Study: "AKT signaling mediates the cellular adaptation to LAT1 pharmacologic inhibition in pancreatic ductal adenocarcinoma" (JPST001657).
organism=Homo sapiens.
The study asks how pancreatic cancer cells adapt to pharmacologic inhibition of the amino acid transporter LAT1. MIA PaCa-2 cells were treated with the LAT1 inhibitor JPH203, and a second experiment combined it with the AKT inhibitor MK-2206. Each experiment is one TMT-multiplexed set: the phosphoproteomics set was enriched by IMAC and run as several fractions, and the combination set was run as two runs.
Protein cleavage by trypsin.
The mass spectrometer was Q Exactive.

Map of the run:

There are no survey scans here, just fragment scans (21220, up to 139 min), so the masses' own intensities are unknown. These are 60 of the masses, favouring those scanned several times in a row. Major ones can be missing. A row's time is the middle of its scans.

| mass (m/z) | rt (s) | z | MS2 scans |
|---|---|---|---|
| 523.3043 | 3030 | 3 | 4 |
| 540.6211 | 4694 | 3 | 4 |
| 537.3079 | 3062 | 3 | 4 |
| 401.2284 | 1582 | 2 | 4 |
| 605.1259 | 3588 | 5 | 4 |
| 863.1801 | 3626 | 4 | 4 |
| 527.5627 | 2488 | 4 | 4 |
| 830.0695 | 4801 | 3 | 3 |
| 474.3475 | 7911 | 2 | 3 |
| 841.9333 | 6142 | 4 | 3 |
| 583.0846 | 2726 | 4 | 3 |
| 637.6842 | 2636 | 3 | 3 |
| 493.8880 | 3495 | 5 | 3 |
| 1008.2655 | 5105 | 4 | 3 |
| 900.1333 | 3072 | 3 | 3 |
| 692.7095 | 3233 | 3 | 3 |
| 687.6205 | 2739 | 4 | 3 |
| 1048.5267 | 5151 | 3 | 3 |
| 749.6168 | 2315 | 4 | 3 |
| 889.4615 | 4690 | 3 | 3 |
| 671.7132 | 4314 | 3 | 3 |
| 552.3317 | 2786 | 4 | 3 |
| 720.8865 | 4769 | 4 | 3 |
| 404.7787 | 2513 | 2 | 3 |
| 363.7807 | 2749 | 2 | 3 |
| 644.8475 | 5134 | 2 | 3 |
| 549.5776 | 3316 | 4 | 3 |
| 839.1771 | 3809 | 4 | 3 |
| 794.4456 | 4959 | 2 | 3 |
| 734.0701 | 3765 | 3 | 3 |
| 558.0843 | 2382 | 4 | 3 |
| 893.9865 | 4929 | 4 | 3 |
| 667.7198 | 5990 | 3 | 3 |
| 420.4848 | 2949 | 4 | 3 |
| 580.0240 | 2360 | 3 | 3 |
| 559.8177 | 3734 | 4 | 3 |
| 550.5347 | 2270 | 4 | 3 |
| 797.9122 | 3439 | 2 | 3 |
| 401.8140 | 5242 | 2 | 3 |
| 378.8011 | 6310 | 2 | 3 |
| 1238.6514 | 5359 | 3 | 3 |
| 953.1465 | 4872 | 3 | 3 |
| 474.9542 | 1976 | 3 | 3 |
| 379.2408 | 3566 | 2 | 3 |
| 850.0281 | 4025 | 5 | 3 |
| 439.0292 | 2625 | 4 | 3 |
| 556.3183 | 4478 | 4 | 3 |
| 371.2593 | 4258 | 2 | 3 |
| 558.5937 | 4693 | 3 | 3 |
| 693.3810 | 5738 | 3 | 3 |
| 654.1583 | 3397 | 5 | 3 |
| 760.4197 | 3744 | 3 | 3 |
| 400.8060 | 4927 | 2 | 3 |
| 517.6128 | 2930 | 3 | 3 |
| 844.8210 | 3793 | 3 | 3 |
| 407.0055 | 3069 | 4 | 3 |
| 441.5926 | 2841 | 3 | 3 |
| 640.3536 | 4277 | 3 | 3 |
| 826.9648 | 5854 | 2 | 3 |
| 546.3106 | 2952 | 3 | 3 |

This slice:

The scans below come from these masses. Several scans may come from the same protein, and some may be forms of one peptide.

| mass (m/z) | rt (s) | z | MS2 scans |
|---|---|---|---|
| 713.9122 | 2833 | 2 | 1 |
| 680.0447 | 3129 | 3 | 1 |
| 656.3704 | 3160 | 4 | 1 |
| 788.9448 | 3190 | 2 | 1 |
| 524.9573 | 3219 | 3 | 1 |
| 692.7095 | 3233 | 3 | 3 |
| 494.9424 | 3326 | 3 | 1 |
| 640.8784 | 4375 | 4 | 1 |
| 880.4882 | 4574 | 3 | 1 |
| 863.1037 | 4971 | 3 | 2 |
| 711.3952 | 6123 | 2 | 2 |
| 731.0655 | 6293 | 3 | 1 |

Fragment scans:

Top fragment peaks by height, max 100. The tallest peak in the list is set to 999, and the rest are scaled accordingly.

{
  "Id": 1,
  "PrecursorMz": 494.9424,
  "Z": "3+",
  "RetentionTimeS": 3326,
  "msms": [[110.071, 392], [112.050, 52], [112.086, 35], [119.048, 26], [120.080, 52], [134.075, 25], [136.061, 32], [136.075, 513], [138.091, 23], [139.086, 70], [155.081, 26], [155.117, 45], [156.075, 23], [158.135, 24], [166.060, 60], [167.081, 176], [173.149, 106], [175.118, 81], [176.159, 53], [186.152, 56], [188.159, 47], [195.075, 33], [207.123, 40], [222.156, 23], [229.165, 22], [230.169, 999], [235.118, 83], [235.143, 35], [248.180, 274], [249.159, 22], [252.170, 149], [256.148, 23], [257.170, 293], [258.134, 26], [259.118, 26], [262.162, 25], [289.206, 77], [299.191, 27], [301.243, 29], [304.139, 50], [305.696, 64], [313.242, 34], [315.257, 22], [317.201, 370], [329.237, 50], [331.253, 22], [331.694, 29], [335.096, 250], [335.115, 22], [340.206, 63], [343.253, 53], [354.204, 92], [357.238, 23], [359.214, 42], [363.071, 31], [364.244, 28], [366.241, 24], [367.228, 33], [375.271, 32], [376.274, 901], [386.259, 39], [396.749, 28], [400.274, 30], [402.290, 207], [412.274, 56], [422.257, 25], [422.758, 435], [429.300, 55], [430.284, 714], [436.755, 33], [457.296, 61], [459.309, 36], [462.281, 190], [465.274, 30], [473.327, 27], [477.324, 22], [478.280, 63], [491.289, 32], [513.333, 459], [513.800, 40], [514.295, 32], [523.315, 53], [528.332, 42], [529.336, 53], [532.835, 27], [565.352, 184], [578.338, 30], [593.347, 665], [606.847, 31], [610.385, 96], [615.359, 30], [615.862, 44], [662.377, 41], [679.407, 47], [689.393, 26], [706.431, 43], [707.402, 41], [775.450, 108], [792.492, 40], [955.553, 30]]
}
Call: (tmt)-SIYIS(ph)PHK(tmt), 0.99
From: Retinoblastoma-like protein 1 (RBL1, P28749)
Fragment annotation: 110.071 [immonium H]; 136.075 [immonium Y]; 207.123 [int(PH-CO)]; 230.169 [tag ion]; 235.118 [int(PH)]; 257.170 [y(2)++]; 289.206 [a(1)]; 305.696 [y(3)++]; 317.201 [b(1)]; 340.206 [y(4)-H3PO4++]; 376.274 [y(1)]; 396.749 [y(5)-H3PO4++]; 402.290 [a(2)]; 412.274 [b(2)-H2O]; 430.284 [b(2)]; 462.281 [p-H3PO4+++]; 478.280 [y(6)-H3PO4++]; 513.333 [y(2)]; 565.352 [a(3)]; 593.347 [b(3)]; 610.385 [y(3)]; 679.407 [y(4)-H3PO4]; 706.431 [b(4)]; 775.450 [b(5)-H3PO4]; 792.492 [y(5)-H3PO4]; 955.553 [y(6)-H3PO4]

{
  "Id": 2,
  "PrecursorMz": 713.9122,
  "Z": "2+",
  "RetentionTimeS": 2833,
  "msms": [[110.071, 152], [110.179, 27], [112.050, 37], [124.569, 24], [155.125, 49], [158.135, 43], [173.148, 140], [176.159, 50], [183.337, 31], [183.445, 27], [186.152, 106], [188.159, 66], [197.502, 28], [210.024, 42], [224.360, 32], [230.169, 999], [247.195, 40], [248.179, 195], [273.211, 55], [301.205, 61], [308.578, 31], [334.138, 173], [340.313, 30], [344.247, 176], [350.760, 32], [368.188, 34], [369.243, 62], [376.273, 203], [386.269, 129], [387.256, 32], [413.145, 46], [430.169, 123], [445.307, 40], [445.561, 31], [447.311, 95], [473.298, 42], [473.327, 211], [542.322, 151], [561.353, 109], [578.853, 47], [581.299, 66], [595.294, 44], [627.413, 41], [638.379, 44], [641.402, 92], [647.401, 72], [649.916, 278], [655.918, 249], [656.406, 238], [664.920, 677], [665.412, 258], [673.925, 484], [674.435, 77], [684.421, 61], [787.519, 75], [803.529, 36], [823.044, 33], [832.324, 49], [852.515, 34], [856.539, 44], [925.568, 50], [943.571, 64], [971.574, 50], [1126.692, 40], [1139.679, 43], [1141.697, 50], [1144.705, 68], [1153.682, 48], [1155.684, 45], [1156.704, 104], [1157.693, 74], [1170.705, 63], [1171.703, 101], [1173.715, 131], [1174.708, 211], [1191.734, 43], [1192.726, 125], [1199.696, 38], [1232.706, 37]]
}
Call: (tmt)-RSS(ph)LLNAK(tmt), 0.50 or (tmt)-RSS(ph)ILNAK(tmt), 0.50
From: MORC family CW-type zinc finger protein 3 (MORC3, Q14149) (or a close relative)
Fragment annotation (best match): 230.169 [tag ion]; 368.188 [b(4)-H2O++]; 376.273 [y(1)]; 386.269 [b(1)]; 445.307 [a(2)]; 447.311 [y(2)]; 473.298 [b(2)]; 542.322 [b(3)-H3PO4]; 561.353 [y(3)]; 664.920 [p-H3PO4++]; 674.435 [y(4)]; 787.519 [y(5)]; 856.539 [y(6)-H3PO4]; 943.571 [y(7)-H3PO4]

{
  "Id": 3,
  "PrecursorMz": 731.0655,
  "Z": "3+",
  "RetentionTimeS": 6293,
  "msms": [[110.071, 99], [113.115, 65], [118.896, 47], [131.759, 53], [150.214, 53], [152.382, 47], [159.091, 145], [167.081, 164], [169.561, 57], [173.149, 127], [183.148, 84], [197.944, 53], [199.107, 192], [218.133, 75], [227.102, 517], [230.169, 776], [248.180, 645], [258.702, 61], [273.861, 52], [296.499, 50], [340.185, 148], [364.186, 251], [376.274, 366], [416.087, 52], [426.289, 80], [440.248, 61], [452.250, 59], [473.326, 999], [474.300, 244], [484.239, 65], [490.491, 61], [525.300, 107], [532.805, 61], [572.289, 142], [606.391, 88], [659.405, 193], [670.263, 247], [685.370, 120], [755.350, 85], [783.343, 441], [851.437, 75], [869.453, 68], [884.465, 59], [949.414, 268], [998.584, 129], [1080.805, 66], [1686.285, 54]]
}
Call: (tmt)-SGS(ph)ELPSILPEIWPK(tmt), 0.85 or (tmt)-S(ph)GSELPSILPEIWPK(tmt), 0.15
From: Sororin (CDCA5, Q96FF9)
Fragment annotation (best match): 159.091 [immonium W]; 230.169 [tag ion]; 340.185 [int(ELP)]; 376.274 [y(1)]; 473.326 [y(2)]; 572.289 [b(4)-H3PO4]; 659.405 [y(3)]; 670.263 [b(4)]; 685.370 [b(5)-H3PO4]; 755.350 [a(5)]; 783.343 [b(5)]; 869.453 [b(7)-H3PO4]; 949.414 [b(7)-H2O]; 998.584 [y(6)]

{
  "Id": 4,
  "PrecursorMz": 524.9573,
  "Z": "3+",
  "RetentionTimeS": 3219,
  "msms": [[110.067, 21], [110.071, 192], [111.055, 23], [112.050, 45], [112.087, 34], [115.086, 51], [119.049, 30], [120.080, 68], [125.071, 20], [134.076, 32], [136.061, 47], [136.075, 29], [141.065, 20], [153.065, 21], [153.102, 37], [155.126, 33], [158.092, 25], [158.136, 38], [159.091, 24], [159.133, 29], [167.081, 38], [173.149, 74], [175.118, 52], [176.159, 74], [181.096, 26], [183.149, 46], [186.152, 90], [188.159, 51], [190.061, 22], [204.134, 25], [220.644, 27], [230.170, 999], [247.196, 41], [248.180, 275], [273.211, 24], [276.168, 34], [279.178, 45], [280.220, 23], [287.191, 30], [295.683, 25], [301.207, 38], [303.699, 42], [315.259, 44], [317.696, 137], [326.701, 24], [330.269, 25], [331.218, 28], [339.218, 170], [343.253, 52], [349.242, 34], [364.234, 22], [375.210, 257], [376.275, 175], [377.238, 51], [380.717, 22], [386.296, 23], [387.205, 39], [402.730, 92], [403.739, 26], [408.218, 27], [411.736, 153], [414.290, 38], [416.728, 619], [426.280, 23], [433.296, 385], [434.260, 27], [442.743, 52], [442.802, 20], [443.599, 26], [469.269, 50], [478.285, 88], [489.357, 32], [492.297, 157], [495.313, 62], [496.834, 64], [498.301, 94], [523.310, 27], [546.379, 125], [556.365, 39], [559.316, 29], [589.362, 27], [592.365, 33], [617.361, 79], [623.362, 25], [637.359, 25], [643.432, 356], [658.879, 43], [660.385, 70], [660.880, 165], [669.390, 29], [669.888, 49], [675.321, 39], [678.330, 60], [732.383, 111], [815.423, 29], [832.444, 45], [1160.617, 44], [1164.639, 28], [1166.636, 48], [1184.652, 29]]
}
Call: (tmt)-FTRDT(ph)PLGK(tmt), 0.99
From: Retinoblastoma-like protein 1 (RBL1, P28749)
Fragment annotation: 112.087 [immonium R-NH3]; 120.080 [immonium F]; 230.170 [tag ion]; 317.696 [b(3)++]; 349.242 [a(1)]; 375.210 [b(4)++]; 376.275 [y(1)]; 377.238 [b(1)]; 416.728 [b(5)-H3PO4++]; 433.296 [y(2)]; 478.285 [b(2)]; 492.297 [p-H3PO4+++]; 546.379 [y(3)]; 617.361 [b(3)-NH3]; 643.432 [y(4)]; 732.383 [b(4)-NH3]; 832.444 [b(5)-H3PO4]

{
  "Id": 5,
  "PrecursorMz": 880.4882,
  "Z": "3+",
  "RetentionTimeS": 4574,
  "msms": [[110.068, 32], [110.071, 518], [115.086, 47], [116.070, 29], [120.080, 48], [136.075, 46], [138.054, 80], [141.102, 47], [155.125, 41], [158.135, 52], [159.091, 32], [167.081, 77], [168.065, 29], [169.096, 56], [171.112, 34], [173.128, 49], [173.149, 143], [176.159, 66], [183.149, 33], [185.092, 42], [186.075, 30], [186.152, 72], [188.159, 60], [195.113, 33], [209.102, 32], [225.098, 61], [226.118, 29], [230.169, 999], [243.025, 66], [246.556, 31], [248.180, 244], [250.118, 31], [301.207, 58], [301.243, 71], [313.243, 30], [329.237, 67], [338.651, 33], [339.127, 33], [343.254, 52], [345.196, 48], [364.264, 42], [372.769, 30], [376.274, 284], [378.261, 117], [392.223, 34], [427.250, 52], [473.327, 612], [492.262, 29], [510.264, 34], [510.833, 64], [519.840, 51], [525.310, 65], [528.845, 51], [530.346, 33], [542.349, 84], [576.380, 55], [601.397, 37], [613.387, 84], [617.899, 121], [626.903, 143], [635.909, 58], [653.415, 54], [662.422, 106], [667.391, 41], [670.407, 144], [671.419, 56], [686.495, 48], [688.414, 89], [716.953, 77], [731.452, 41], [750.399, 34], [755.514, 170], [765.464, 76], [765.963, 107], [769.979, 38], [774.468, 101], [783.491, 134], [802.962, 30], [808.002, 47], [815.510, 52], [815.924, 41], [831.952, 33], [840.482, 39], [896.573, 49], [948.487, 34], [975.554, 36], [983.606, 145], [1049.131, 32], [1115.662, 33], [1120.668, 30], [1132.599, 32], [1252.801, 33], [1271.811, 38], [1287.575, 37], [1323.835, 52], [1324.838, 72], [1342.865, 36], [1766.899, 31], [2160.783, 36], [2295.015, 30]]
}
Call: (tmt)-VK(tmt)S(ph)PVSLTAHSLIGAS(ph)PK(tmt), 0.99
From: Retinoblastoma-like protein 1 (RBL1, P28749)
Fragment annotation: 110.071 [immonium H]; 171.112 [int(IG)]; 209.102 [int(AH)]; 225.098 [int(HS)]; 230.169 [tag ion]; 301.243 [a(1)]; 329.237 [b(1)]; 376.274 [y(1)]; 378.261 [b(3)-H3PO4++]; 427.250 [b(3)++]; 473.327 [y(2)]; 519.840 [b(6)-H3PO4++]; 525.310 [b(5)++]; 542.349 [y(3)-H3PO4]; 576.380 [b(7)-H3PO4++]; 613.387 [y(4)-H3PO4]; 626.903 [b(8)-H3PO4++]; 662.422 [b(9)-H3PO4++]; 670.407 [y(5)-H3PO4]; 686.495 [b(2)]; 755.514 [b(3)-H3PO4]; 774.468 [b(11)-H3PO4++]; 783.491 [y(6)-H3PO4]; 896.573 [y(7)-H3PO4]; 983.606 [y(8)-H3PO4]; 1120.668 [y(9)-H3PO4]; 1132.599 [b(17)++]; 1252.801 [b(8)-H3PO4]; 1323.835 [b(9)-H3PO4]; 1324.838 [b(9)-H3PO4 M+1]

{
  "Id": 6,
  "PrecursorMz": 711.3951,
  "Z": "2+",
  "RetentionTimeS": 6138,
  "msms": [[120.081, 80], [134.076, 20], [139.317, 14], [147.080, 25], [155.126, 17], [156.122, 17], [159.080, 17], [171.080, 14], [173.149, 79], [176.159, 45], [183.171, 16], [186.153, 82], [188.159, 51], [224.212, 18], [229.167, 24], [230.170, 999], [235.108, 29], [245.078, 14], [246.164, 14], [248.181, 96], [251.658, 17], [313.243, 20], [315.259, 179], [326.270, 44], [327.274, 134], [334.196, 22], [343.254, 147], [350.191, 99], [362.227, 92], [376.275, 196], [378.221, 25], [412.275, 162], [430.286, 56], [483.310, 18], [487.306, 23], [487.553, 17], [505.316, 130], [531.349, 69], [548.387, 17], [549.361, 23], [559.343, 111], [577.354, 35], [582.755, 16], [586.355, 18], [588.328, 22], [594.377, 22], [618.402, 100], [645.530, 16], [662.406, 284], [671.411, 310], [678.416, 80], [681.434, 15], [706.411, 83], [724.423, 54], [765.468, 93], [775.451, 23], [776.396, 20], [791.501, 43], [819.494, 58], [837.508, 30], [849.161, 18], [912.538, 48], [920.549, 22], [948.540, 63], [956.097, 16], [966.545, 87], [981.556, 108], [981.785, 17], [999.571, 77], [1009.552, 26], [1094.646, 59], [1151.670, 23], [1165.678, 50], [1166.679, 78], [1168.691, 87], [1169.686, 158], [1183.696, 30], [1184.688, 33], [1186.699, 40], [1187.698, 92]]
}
Call: (tmt)-IS(ph)FFLEK(tmt), 0.99
From: Sororin (CDCA5, Q96FF9)
Fragment annotation: 120.081 [immonium F]; 230.170 [tag ion]; 315.259 [a(1)]; 343.254 [b(1)]; 376.275 [y(1)]; 412.275 [b(2)-H3PO4]; 487.306 [y(2)-H2O]; 505.316 [y(2)]; 559.343 [b(3)-H3PO4]; 618.402 [y(3)]; 662.406 [p-H3PO4++]; 706.411 [b(4)-H3PO4]; 765.468 [y(4)]; 819.494 [b(5)-H3PO4]; 912.538 [y(5)]; 948.540 [b(6)-H3PO4]; 981.556 [y(6)-H3PO4]

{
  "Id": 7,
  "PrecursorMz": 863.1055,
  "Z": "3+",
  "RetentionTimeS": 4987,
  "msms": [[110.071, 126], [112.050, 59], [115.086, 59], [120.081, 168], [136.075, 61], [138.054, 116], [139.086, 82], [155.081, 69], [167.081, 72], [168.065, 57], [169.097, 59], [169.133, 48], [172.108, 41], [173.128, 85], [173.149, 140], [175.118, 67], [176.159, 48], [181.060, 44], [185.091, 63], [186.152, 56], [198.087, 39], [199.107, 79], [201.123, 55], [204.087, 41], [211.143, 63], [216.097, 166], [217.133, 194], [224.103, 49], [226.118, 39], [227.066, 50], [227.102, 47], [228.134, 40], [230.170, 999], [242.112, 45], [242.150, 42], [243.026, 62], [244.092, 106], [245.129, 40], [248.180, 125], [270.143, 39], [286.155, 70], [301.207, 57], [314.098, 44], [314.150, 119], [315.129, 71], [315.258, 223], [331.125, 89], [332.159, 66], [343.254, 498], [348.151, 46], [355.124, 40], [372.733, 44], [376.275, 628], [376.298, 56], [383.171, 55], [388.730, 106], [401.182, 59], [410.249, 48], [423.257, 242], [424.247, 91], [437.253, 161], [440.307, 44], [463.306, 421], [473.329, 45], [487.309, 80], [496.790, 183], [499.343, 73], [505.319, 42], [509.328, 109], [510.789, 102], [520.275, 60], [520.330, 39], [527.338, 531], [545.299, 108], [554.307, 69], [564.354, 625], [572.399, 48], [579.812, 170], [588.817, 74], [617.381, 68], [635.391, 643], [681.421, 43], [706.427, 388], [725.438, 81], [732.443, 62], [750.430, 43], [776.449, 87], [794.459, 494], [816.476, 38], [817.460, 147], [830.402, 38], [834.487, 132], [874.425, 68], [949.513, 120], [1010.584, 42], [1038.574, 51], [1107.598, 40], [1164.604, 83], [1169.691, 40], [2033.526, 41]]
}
Call: (tmt)-LPSPTS(ph)PFSSLSQDQAATSK(tmt), 0.98
From: LIM domain only protein 7 (LMO7, Q8WWI1)
Fragment annotation: 120.081 [immonium F]; 167.081 [int(PS-H2O)]; 173.128 [int(SL-CO)]; 185.091 [int(PS)]; 198.087 [int(SQ-H2O)]; 199.107 [int(PT)]; 201.123 [int(SL)]; 216.097 [int(SQ)]; 217.133 [int(PF-CO)]; 230.170 [tag ion]; 244.092 [int(QD)]; 245.129 [int(PF)]; 314.150 [int(PFS-H2O)]; 315.129 [int(DQA)]; 315.258 [a(1)]; 331.125 [int(SQD)]; 332.159 [int(PFS)]; 343.254 [b(1)]; 376.275 [y(1)]; 440.307 [b(2)]; 463.306 [y(2)]; 499.343 [a(3)]; 509.328 [b(3)-H2O]; 527.338 [b(3)]; 564.354 [y(3)]; 617.381 [y(4)-H2O]; 635.391 [y(4)]; 706.427 [y(5)]; 725.438 [b(5)]; 794.459 [b(6)-H3PO4]; 816.476 [y(6)-H2O]; 817.460 [y(6)-NH3]; 834.487 [y(6)]; 874.425 [b(6)-H2O]; 949.513 [y(7)]; 1038.574 [b(8)-H3PO4]; 1164.604 [y(9)]

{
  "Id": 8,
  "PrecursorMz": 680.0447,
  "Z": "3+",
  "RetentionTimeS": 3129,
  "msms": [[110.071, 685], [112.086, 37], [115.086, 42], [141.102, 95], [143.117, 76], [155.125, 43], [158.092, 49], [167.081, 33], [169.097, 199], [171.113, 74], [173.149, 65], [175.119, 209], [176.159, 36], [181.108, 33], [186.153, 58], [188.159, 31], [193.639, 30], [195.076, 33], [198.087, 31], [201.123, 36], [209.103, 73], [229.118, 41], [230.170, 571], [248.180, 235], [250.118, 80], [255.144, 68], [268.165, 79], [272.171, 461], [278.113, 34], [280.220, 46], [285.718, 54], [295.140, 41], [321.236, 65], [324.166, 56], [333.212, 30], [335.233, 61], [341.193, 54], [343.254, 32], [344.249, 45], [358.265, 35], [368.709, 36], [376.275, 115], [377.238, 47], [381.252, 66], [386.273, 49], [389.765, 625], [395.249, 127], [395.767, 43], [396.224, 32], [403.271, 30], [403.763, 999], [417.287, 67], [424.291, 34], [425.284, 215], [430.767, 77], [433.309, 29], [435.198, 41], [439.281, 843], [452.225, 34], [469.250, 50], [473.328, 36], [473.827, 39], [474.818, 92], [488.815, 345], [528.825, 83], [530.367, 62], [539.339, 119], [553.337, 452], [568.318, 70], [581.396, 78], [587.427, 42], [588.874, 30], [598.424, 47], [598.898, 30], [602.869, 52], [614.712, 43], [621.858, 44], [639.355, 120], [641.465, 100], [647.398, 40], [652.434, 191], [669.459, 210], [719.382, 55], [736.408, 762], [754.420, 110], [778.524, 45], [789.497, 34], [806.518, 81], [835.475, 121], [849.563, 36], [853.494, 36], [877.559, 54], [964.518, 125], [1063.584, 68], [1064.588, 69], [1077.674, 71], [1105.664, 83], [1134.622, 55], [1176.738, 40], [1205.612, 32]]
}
Call: (tmt)-RIVAHAVEVPAVQS(ph)PR, 0.99
From: Sororin (CDCA5, Q96FF9)
Fragment annotation: 110.071 [immonium H]; 112.086 [immonium R-NH3]; 141.102 [int(PA-CO)]; 143.117 [int(VA-CO)]; 158.092 [y(1)-NH3]; 169.097 [int(PA)]; 171.113 [int(VA)]; 175.119 [y(1)]; 181.108 [int(AH-CO)]; 193.639 [b(1)++]; 201.123 [int(VE-CO)]; 209.103 [int(AH)]; 229.118 [int(VE)]; 230.170 [tag ion]; 255.144 [y(2)-NH3]; 268.165 [int(VPA)]; 272.171 [y(2)]; 335.233 [b(4)++]; 341.193 [y(3)-H3PO4]; 368.709 [y(7)-H3PO4++]; 386.273 [b(1)]; 395.249 [b(5)-NH3++]; 396.224 [int(PAVQ)]; 403.763 [b(5)++]; 430.767 [b(6)-NH3++]; 439.281 [b(6)++]; 469.250 [y(4)-H3PO4]; 488.815 [b(7)++]; 553.337 [b(8)++]; 568.318 [y(5)-H3PO4]; 581.396 [b(3)-NH3]; 598.424 [b(3)]; 602.869 [b(9)++]; 639.355 [y(6)-H3PO4]; 641.465 [a(4)]; 652.434 [b(4)-NH3]; 669.459 [b(4)]; 736.408 [y(7)-H3PO4]; 778.524 [a(5)]; 789.497 [b(5)-NH3]; 806.518 [b(5)]; 835.475 [y(8)-H3PO4]; 849.563 [a(6)]; 877.559 [b(6)]; 964.518 [y(9)-H3PO4]; 1063.584 [y(10)-H3PO4]; 1064.588 [y(10)-H3PO4 M+1]; 1077.674 [a(8)]; 1105.664 [b(8)]; 1134.622 [y(11)-H3PO4]

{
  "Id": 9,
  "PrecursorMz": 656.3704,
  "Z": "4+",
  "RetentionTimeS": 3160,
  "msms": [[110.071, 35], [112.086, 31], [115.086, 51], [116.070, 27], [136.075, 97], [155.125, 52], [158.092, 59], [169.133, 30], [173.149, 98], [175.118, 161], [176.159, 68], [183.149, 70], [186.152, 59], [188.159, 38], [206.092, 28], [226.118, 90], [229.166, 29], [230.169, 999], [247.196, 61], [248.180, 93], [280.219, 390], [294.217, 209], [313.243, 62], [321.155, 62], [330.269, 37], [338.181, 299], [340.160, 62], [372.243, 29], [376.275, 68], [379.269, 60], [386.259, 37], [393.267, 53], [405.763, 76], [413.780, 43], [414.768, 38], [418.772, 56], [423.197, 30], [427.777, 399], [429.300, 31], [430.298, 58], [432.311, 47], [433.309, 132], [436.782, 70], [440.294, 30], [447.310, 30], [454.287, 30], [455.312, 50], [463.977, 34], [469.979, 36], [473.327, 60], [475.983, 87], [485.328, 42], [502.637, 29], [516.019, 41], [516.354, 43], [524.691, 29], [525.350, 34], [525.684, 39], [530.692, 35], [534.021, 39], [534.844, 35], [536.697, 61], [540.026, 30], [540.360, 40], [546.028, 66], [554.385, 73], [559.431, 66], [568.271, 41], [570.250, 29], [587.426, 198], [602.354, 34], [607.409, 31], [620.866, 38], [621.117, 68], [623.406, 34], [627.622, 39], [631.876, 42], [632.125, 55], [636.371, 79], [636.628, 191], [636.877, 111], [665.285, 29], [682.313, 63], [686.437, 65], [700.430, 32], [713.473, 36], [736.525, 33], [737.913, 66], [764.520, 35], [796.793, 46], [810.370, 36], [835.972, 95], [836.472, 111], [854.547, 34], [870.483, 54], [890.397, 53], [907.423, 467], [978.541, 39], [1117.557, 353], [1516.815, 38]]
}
Call: (tmt)-K(tmt)PTS(ph)PVK(tmt)PIPQNTEYR, 0.99
From: Adenomatous polyposis coli protein (APC, P25054)
Fragment annotation: 112.086 [immonium R-NH3]; 136.075 [immonium Y]; 158.092 [y(1)-NH3]; 175.118 [y(1)]; 230.169 [tag ion]; 294.217 [b(1)++]; 321.155 [y(2)-NH3]; 338.181 [y(2)]; 340.160 [int(PQN)]; 393.267 [b(3)++]; 427.777 [b(4)-H3PO4++]; 502.637 [b(7)+++]; 554.385 [int(PVK(tmt))]; 559.431 [a(1)]; 568.271 [y(4)]; 570.250 [int(PQNTE)]; 587.426 [b(1)]; 631.876 [p-H3PO4++++]; 632.125 [p-H3PO4++++ M+1]; 665.285 [y(5)-NH3]; 682.313 [y(5)]; 737.913 [y(10)++]; 764.520 [int(PVK(tmt)PI)]; 810.370 [y(6)]; 835.972 [y(12)++]; 836.472 [y(12)++ M+1]; 854.547 [b(4)-H3PO4]; 870.483 [y(13)-H3PO4++]; 890.397 [y(7)-NH3]; 907.423 [y(7)]; 1117.557 [y(9)]

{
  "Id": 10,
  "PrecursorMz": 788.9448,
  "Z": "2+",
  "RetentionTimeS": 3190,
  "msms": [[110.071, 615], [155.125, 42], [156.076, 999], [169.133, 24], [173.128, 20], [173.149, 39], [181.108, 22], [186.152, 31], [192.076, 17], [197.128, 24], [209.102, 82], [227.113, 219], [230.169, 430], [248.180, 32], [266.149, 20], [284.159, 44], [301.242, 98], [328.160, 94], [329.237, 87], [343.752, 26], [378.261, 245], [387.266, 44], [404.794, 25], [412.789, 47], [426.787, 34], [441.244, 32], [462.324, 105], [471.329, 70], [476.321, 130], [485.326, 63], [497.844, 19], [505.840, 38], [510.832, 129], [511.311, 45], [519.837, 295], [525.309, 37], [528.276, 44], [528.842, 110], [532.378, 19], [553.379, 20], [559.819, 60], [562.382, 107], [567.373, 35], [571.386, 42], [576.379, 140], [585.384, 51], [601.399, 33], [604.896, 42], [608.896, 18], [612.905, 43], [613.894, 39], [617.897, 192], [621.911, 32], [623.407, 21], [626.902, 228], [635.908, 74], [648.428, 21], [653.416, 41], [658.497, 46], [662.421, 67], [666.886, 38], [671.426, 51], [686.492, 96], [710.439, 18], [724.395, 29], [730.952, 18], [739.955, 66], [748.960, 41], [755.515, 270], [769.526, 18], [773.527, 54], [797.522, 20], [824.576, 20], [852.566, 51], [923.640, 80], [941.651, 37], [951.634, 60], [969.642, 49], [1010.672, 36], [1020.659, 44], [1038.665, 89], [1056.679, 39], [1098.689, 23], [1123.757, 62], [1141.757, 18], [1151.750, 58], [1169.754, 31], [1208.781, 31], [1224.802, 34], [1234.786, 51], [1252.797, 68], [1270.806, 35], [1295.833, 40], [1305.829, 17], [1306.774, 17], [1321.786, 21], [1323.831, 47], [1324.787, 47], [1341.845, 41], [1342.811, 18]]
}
Against scan 5, the neutral mass is about 1062.57 Da lighter. The peaks in common include that scan's b(1), b(2) and b(5)++.
Call: (tmt)-VK(tmt)S(ph)PVSLTAH, 0.99
From: Retinoblastoma-like protein 1 (RBL1, P28749)
Fragment annotation: 110.071 [immonium H]; 156.076 [y(1)]; 169.133 [int(PV-CO)]; 197.128 [int(PV)]; 209.102 [y(2)-H2O]; 227.113 [y(2)]; 230.169 [tag ion]; 266.149 [int(PVS-H2O)]; 284.159 [int(PVS)]; 301.242 [a(1)]; 328.160 [y(3)]; 329.237 [b(1)]; 441.244 [y(4)]; 476.321 [b(5)-H3PO4++]; 519.837 [b(6)-H3PO4++]; 525.309 [b(5)++]; 528.276 [y(5)]; 559.819 [b(6)-H2O++]; 576.379 [b(7)-H3PO4++]; 626.902 [b(8)-H3PO4++]; 658.497 [a(2)]; 662.421 [b(9)-H3PO4++]; 666.886 [b(8)-H2O++]; 686.492 [b(2)]; 724.395 [y(7)]; 739.955 [p-H3PO4++]; 755.515 [b(3)-H3PO4]; 852.566 [b(4)-H3PO4]; 951.634 [b(5)-H3PO4]; 1038.665 [b(6)-H3PO4]; 1151.750 [b(7)-H3PO4]; 1252.797 [b(8)-H3PO4]; 1323.831 [b(9)-H3PO4]

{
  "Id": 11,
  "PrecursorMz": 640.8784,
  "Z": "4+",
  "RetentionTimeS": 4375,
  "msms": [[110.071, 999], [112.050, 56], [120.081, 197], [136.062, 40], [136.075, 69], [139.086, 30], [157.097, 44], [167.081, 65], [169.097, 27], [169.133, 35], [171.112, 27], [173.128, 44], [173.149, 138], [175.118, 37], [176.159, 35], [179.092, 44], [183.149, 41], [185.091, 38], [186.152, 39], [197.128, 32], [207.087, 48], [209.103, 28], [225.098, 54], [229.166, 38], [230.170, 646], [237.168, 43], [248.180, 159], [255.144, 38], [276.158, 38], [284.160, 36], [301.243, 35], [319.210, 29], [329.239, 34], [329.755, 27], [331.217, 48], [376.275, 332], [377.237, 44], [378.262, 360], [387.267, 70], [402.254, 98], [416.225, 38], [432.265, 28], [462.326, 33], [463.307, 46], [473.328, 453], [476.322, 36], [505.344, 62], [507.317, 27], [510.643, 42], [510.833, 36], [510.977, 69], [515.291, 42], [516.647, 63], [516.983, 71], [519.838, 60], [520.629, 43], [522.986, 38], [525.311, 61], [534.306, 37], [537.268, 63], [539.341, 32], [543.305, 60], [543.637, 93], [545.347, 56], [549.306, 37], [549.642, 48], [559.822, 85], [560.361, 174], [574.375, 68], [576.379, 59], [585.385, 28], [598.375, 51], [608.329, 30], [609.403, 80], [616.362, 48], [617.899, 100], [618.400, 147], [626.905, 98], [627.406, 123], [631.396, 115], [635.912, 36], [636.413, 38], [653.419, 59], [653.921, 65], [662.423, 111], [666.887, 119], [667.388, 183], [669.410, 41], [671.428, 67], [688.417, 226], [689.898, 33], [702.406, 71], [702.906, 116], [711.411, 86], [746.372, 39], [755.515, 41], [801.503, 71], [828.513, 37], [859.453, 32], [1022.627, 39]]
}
Call: (tmt)-VK(tmt)S(ph)PVSLTAHSLIGASPK(tmt) with an M+1 precursor, 0.98
From: Retinoblastoma-like protein 1 (RBL1, P28749)
Fragment annotation: 110.071 [immonium H]; 157.097 [int(SP-CO)]; 167.081 [int(SP-H2O)]; 169.133 [int(PV-CO)]; 171.112 [int(IG)]; 185.091 [int(SP)]; 197.128 [int(PV)]; 207.087 [int(HS-H2O)]; 209.103 [int(AH)]; 225.098 [int(HS)]; 230.170 [tag ion]; 237.168 [y(2)++]; 284.160 [int(PVS)]; 301.243 [a(1)]; 329.239 [b(1)]; 376.275 [y(1)]; 378.262 [b(3)-H3PO4++]; 473.328 [y(2)]; 476.322 [b(5)-H3PO4++]; 519.838 [b(6)-H3PO4++]; 525.311 [b(5)++]; 549.306 [b(11)+++]; 549.642 [b(11)+++ M+1]; 559.822 [b(6)-H2O++]; 560.361 [y(3)]; 576.379 [b(7)-H3PO4++]; 616.362 [b(7)-H2O++]; 626.905 [b(8)-H3PO4++]; 627.406 [b(8)-H3PO4++ M+1]; 631.396 [y(4)]; 662.423 [b(9)-H3PO4++]; 666.887 [b(8)-H2O++]; 667.388 [b(15)+++]; 688.417 [y(5)]; 702.406 [b(9)-H2O++]; 702.906 [b(9)-H2O++ M+1]; 711.411 [b(9)++]; 755.515 [b(3)-H3PO4]; 801.503 [y(6)]

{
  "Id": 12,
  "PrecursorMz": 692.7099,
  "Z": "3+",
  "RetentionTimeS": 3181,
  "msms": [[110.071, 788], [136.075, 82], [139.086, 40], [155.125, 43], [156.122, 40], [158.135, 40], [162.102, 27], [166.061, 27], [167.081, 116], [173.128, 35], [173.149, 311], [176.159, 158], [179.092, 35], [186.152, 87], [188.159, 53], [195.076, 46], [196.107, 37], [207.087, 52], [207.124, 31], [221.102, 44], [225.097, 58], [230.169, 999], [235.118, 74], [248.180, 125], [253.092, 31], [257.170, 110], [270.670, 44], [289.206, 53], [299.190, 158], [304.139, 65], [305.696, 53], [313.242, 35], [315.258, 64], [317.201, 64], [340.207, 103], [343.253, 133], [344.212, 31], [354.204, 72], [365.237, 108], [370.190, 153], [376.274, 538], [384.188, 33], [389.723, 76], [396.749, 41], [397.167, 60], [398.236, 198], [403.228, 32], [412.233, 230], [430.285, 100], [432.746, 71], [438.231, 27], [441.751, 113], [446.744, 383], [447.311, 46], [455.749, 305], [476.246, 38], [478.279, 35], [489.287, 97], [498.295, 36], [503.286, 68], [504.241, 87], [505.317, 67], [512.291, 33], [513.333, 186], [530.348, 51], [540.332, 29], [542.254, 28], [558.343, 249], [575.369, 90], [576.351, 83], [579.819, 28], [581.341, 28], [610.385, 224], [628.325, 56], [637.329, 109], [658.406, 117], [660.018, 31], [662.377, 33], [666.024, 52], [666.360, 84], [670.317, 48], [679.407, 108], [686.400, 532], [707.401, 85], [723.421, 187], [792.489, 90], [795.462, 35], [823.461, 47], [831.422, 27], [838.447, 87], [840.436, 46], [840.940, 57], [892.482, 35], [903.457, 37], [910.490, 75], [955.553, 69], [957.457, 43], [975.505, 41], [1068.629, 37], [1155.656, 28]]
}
Against scan 1, the neutral mass is about 593.30 Da heavier. Shared peaks include scan 1's y(1), y(2), y(2)++, y(3) and y(3)++. Shifted by that mass: scan 1's b(1) to 910.490 (b(6) here).
Call: (tmt)-ISQQHSIYIS(ph)PHK(tmt), 0.90
From: Retinoblastoma-like protein 1 (RBL1, P28749)
Fragment annotation: 110.071 [immonium H]; 136.075 [immonium Y]; 207.087 [int(HS-H2O)]; 207.124 [int(PH-CO)]; 225.097 [int(HS)]; 230.169 [tag ion]; 235.118 [int(PH)]; 257.170 [y(2)++]; 305.696 [y(3)++]; 315.258 [a(1)]; 340.207 [y(4)-H3PO4++]; 343.253 [b(1)]; 376.274 [y(1)]; 396.749 [y(5)-H3PO4++]; 403.228 [b(5)-H2O++]; 412.233 [b(5)++]; 430.285 [b(2)]; 446.744 [b(6)-H2O++]; 455.749 [b(6)++]; 478.279 [y(6)-H3PO4++]; 503.286 [b(7)-H2O++]; 512.291 [b(7)++]; 513.333 [y(2)]; 530.348 [a(3)]; 540.332 [b(3)-H2O]; 558.343 [b(3)]; 610.385 [y(3)]; 658.406 [a(4)]; 679.407 [y(4)-H3PO4]; 686.400 [b(4)]; 792.489 [y(5)-H3PO4]; 795.462 [a(5)]; 823.461 [b(5)]; 892.482 [b(6)-H2O]; 910.490 [b(6)]; 955.553 [y(6)-H3PO4]; 1068.629 [y(7)-H3PO4]

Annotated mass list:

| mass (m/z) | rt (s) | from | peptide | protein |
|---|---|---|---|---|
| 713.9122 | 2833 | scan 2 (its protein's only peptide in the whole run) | (tmt)-RSS(ph)LLNAK(tmt) (I or L uncertain) | MORC3 (or a close relative) (rests on one peptide) |
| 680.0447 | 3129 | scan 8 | (tmt)-RIVAHAVEVPAVQS(ph)PR | CDCA5 |
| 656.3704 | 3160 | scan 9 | (tmt)-K(tmt)PTS(ph)PVK(tmt)PIPQNTEYR | APC |
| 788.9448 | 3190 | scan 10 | (tmt)-VK(tmt)S(ph)PVSLTAH | RBL1 |
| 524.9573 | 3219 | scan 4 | (tmt)-FTRDT(ph)PLGK(tmt) | RBL1 |
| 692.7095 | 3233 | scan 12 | (tmt)-ISQQHSIYIS(ph)PHK(tmt) | RBL1 |
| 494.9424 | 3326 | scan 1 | (tmt)-SIYIS(ph)PHK(tmt) | RBL1 |
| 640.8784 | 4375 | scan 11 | (tmt)-VK(tmt)S(ph)PVSLTAHSLIGASPK(tmt) with an M+1 precursor | RBL1 |
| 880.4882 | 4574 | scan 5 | (tmt)-VK(tmt)S(ph)PVSLTAHSLIGAS(ph)PK(tmt) | RBL1 |
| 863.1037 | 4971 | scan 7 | (tmt)-LPSPTS(ph)PFSSLSQDQAATSK(tmt) | LMO7 |
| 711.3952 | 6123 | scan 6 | (tmt)-IS(ph)FFLEK(tmt) | CDCA5 |
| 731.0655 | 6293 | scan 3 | (tmt)-SGS(ph)ELPSILPEIWPK(tmt) (site uncertain) | CDCA5 |

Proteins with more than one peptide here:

- Scans 1, 4, 5, 10, 11 and 12: 5 peptides of Retinoblastoma-like protein 1 (RBL1, P28749). These scans cover residues 336-344, 747-764 and 979-991 of its 1068 residues.
- Scans 3, 6 and 8: 3 peptides of Sororin (CDCA5, Q96FF9). These scans cover residues 33-47, 62-77 and 82-88 of its 252 residues.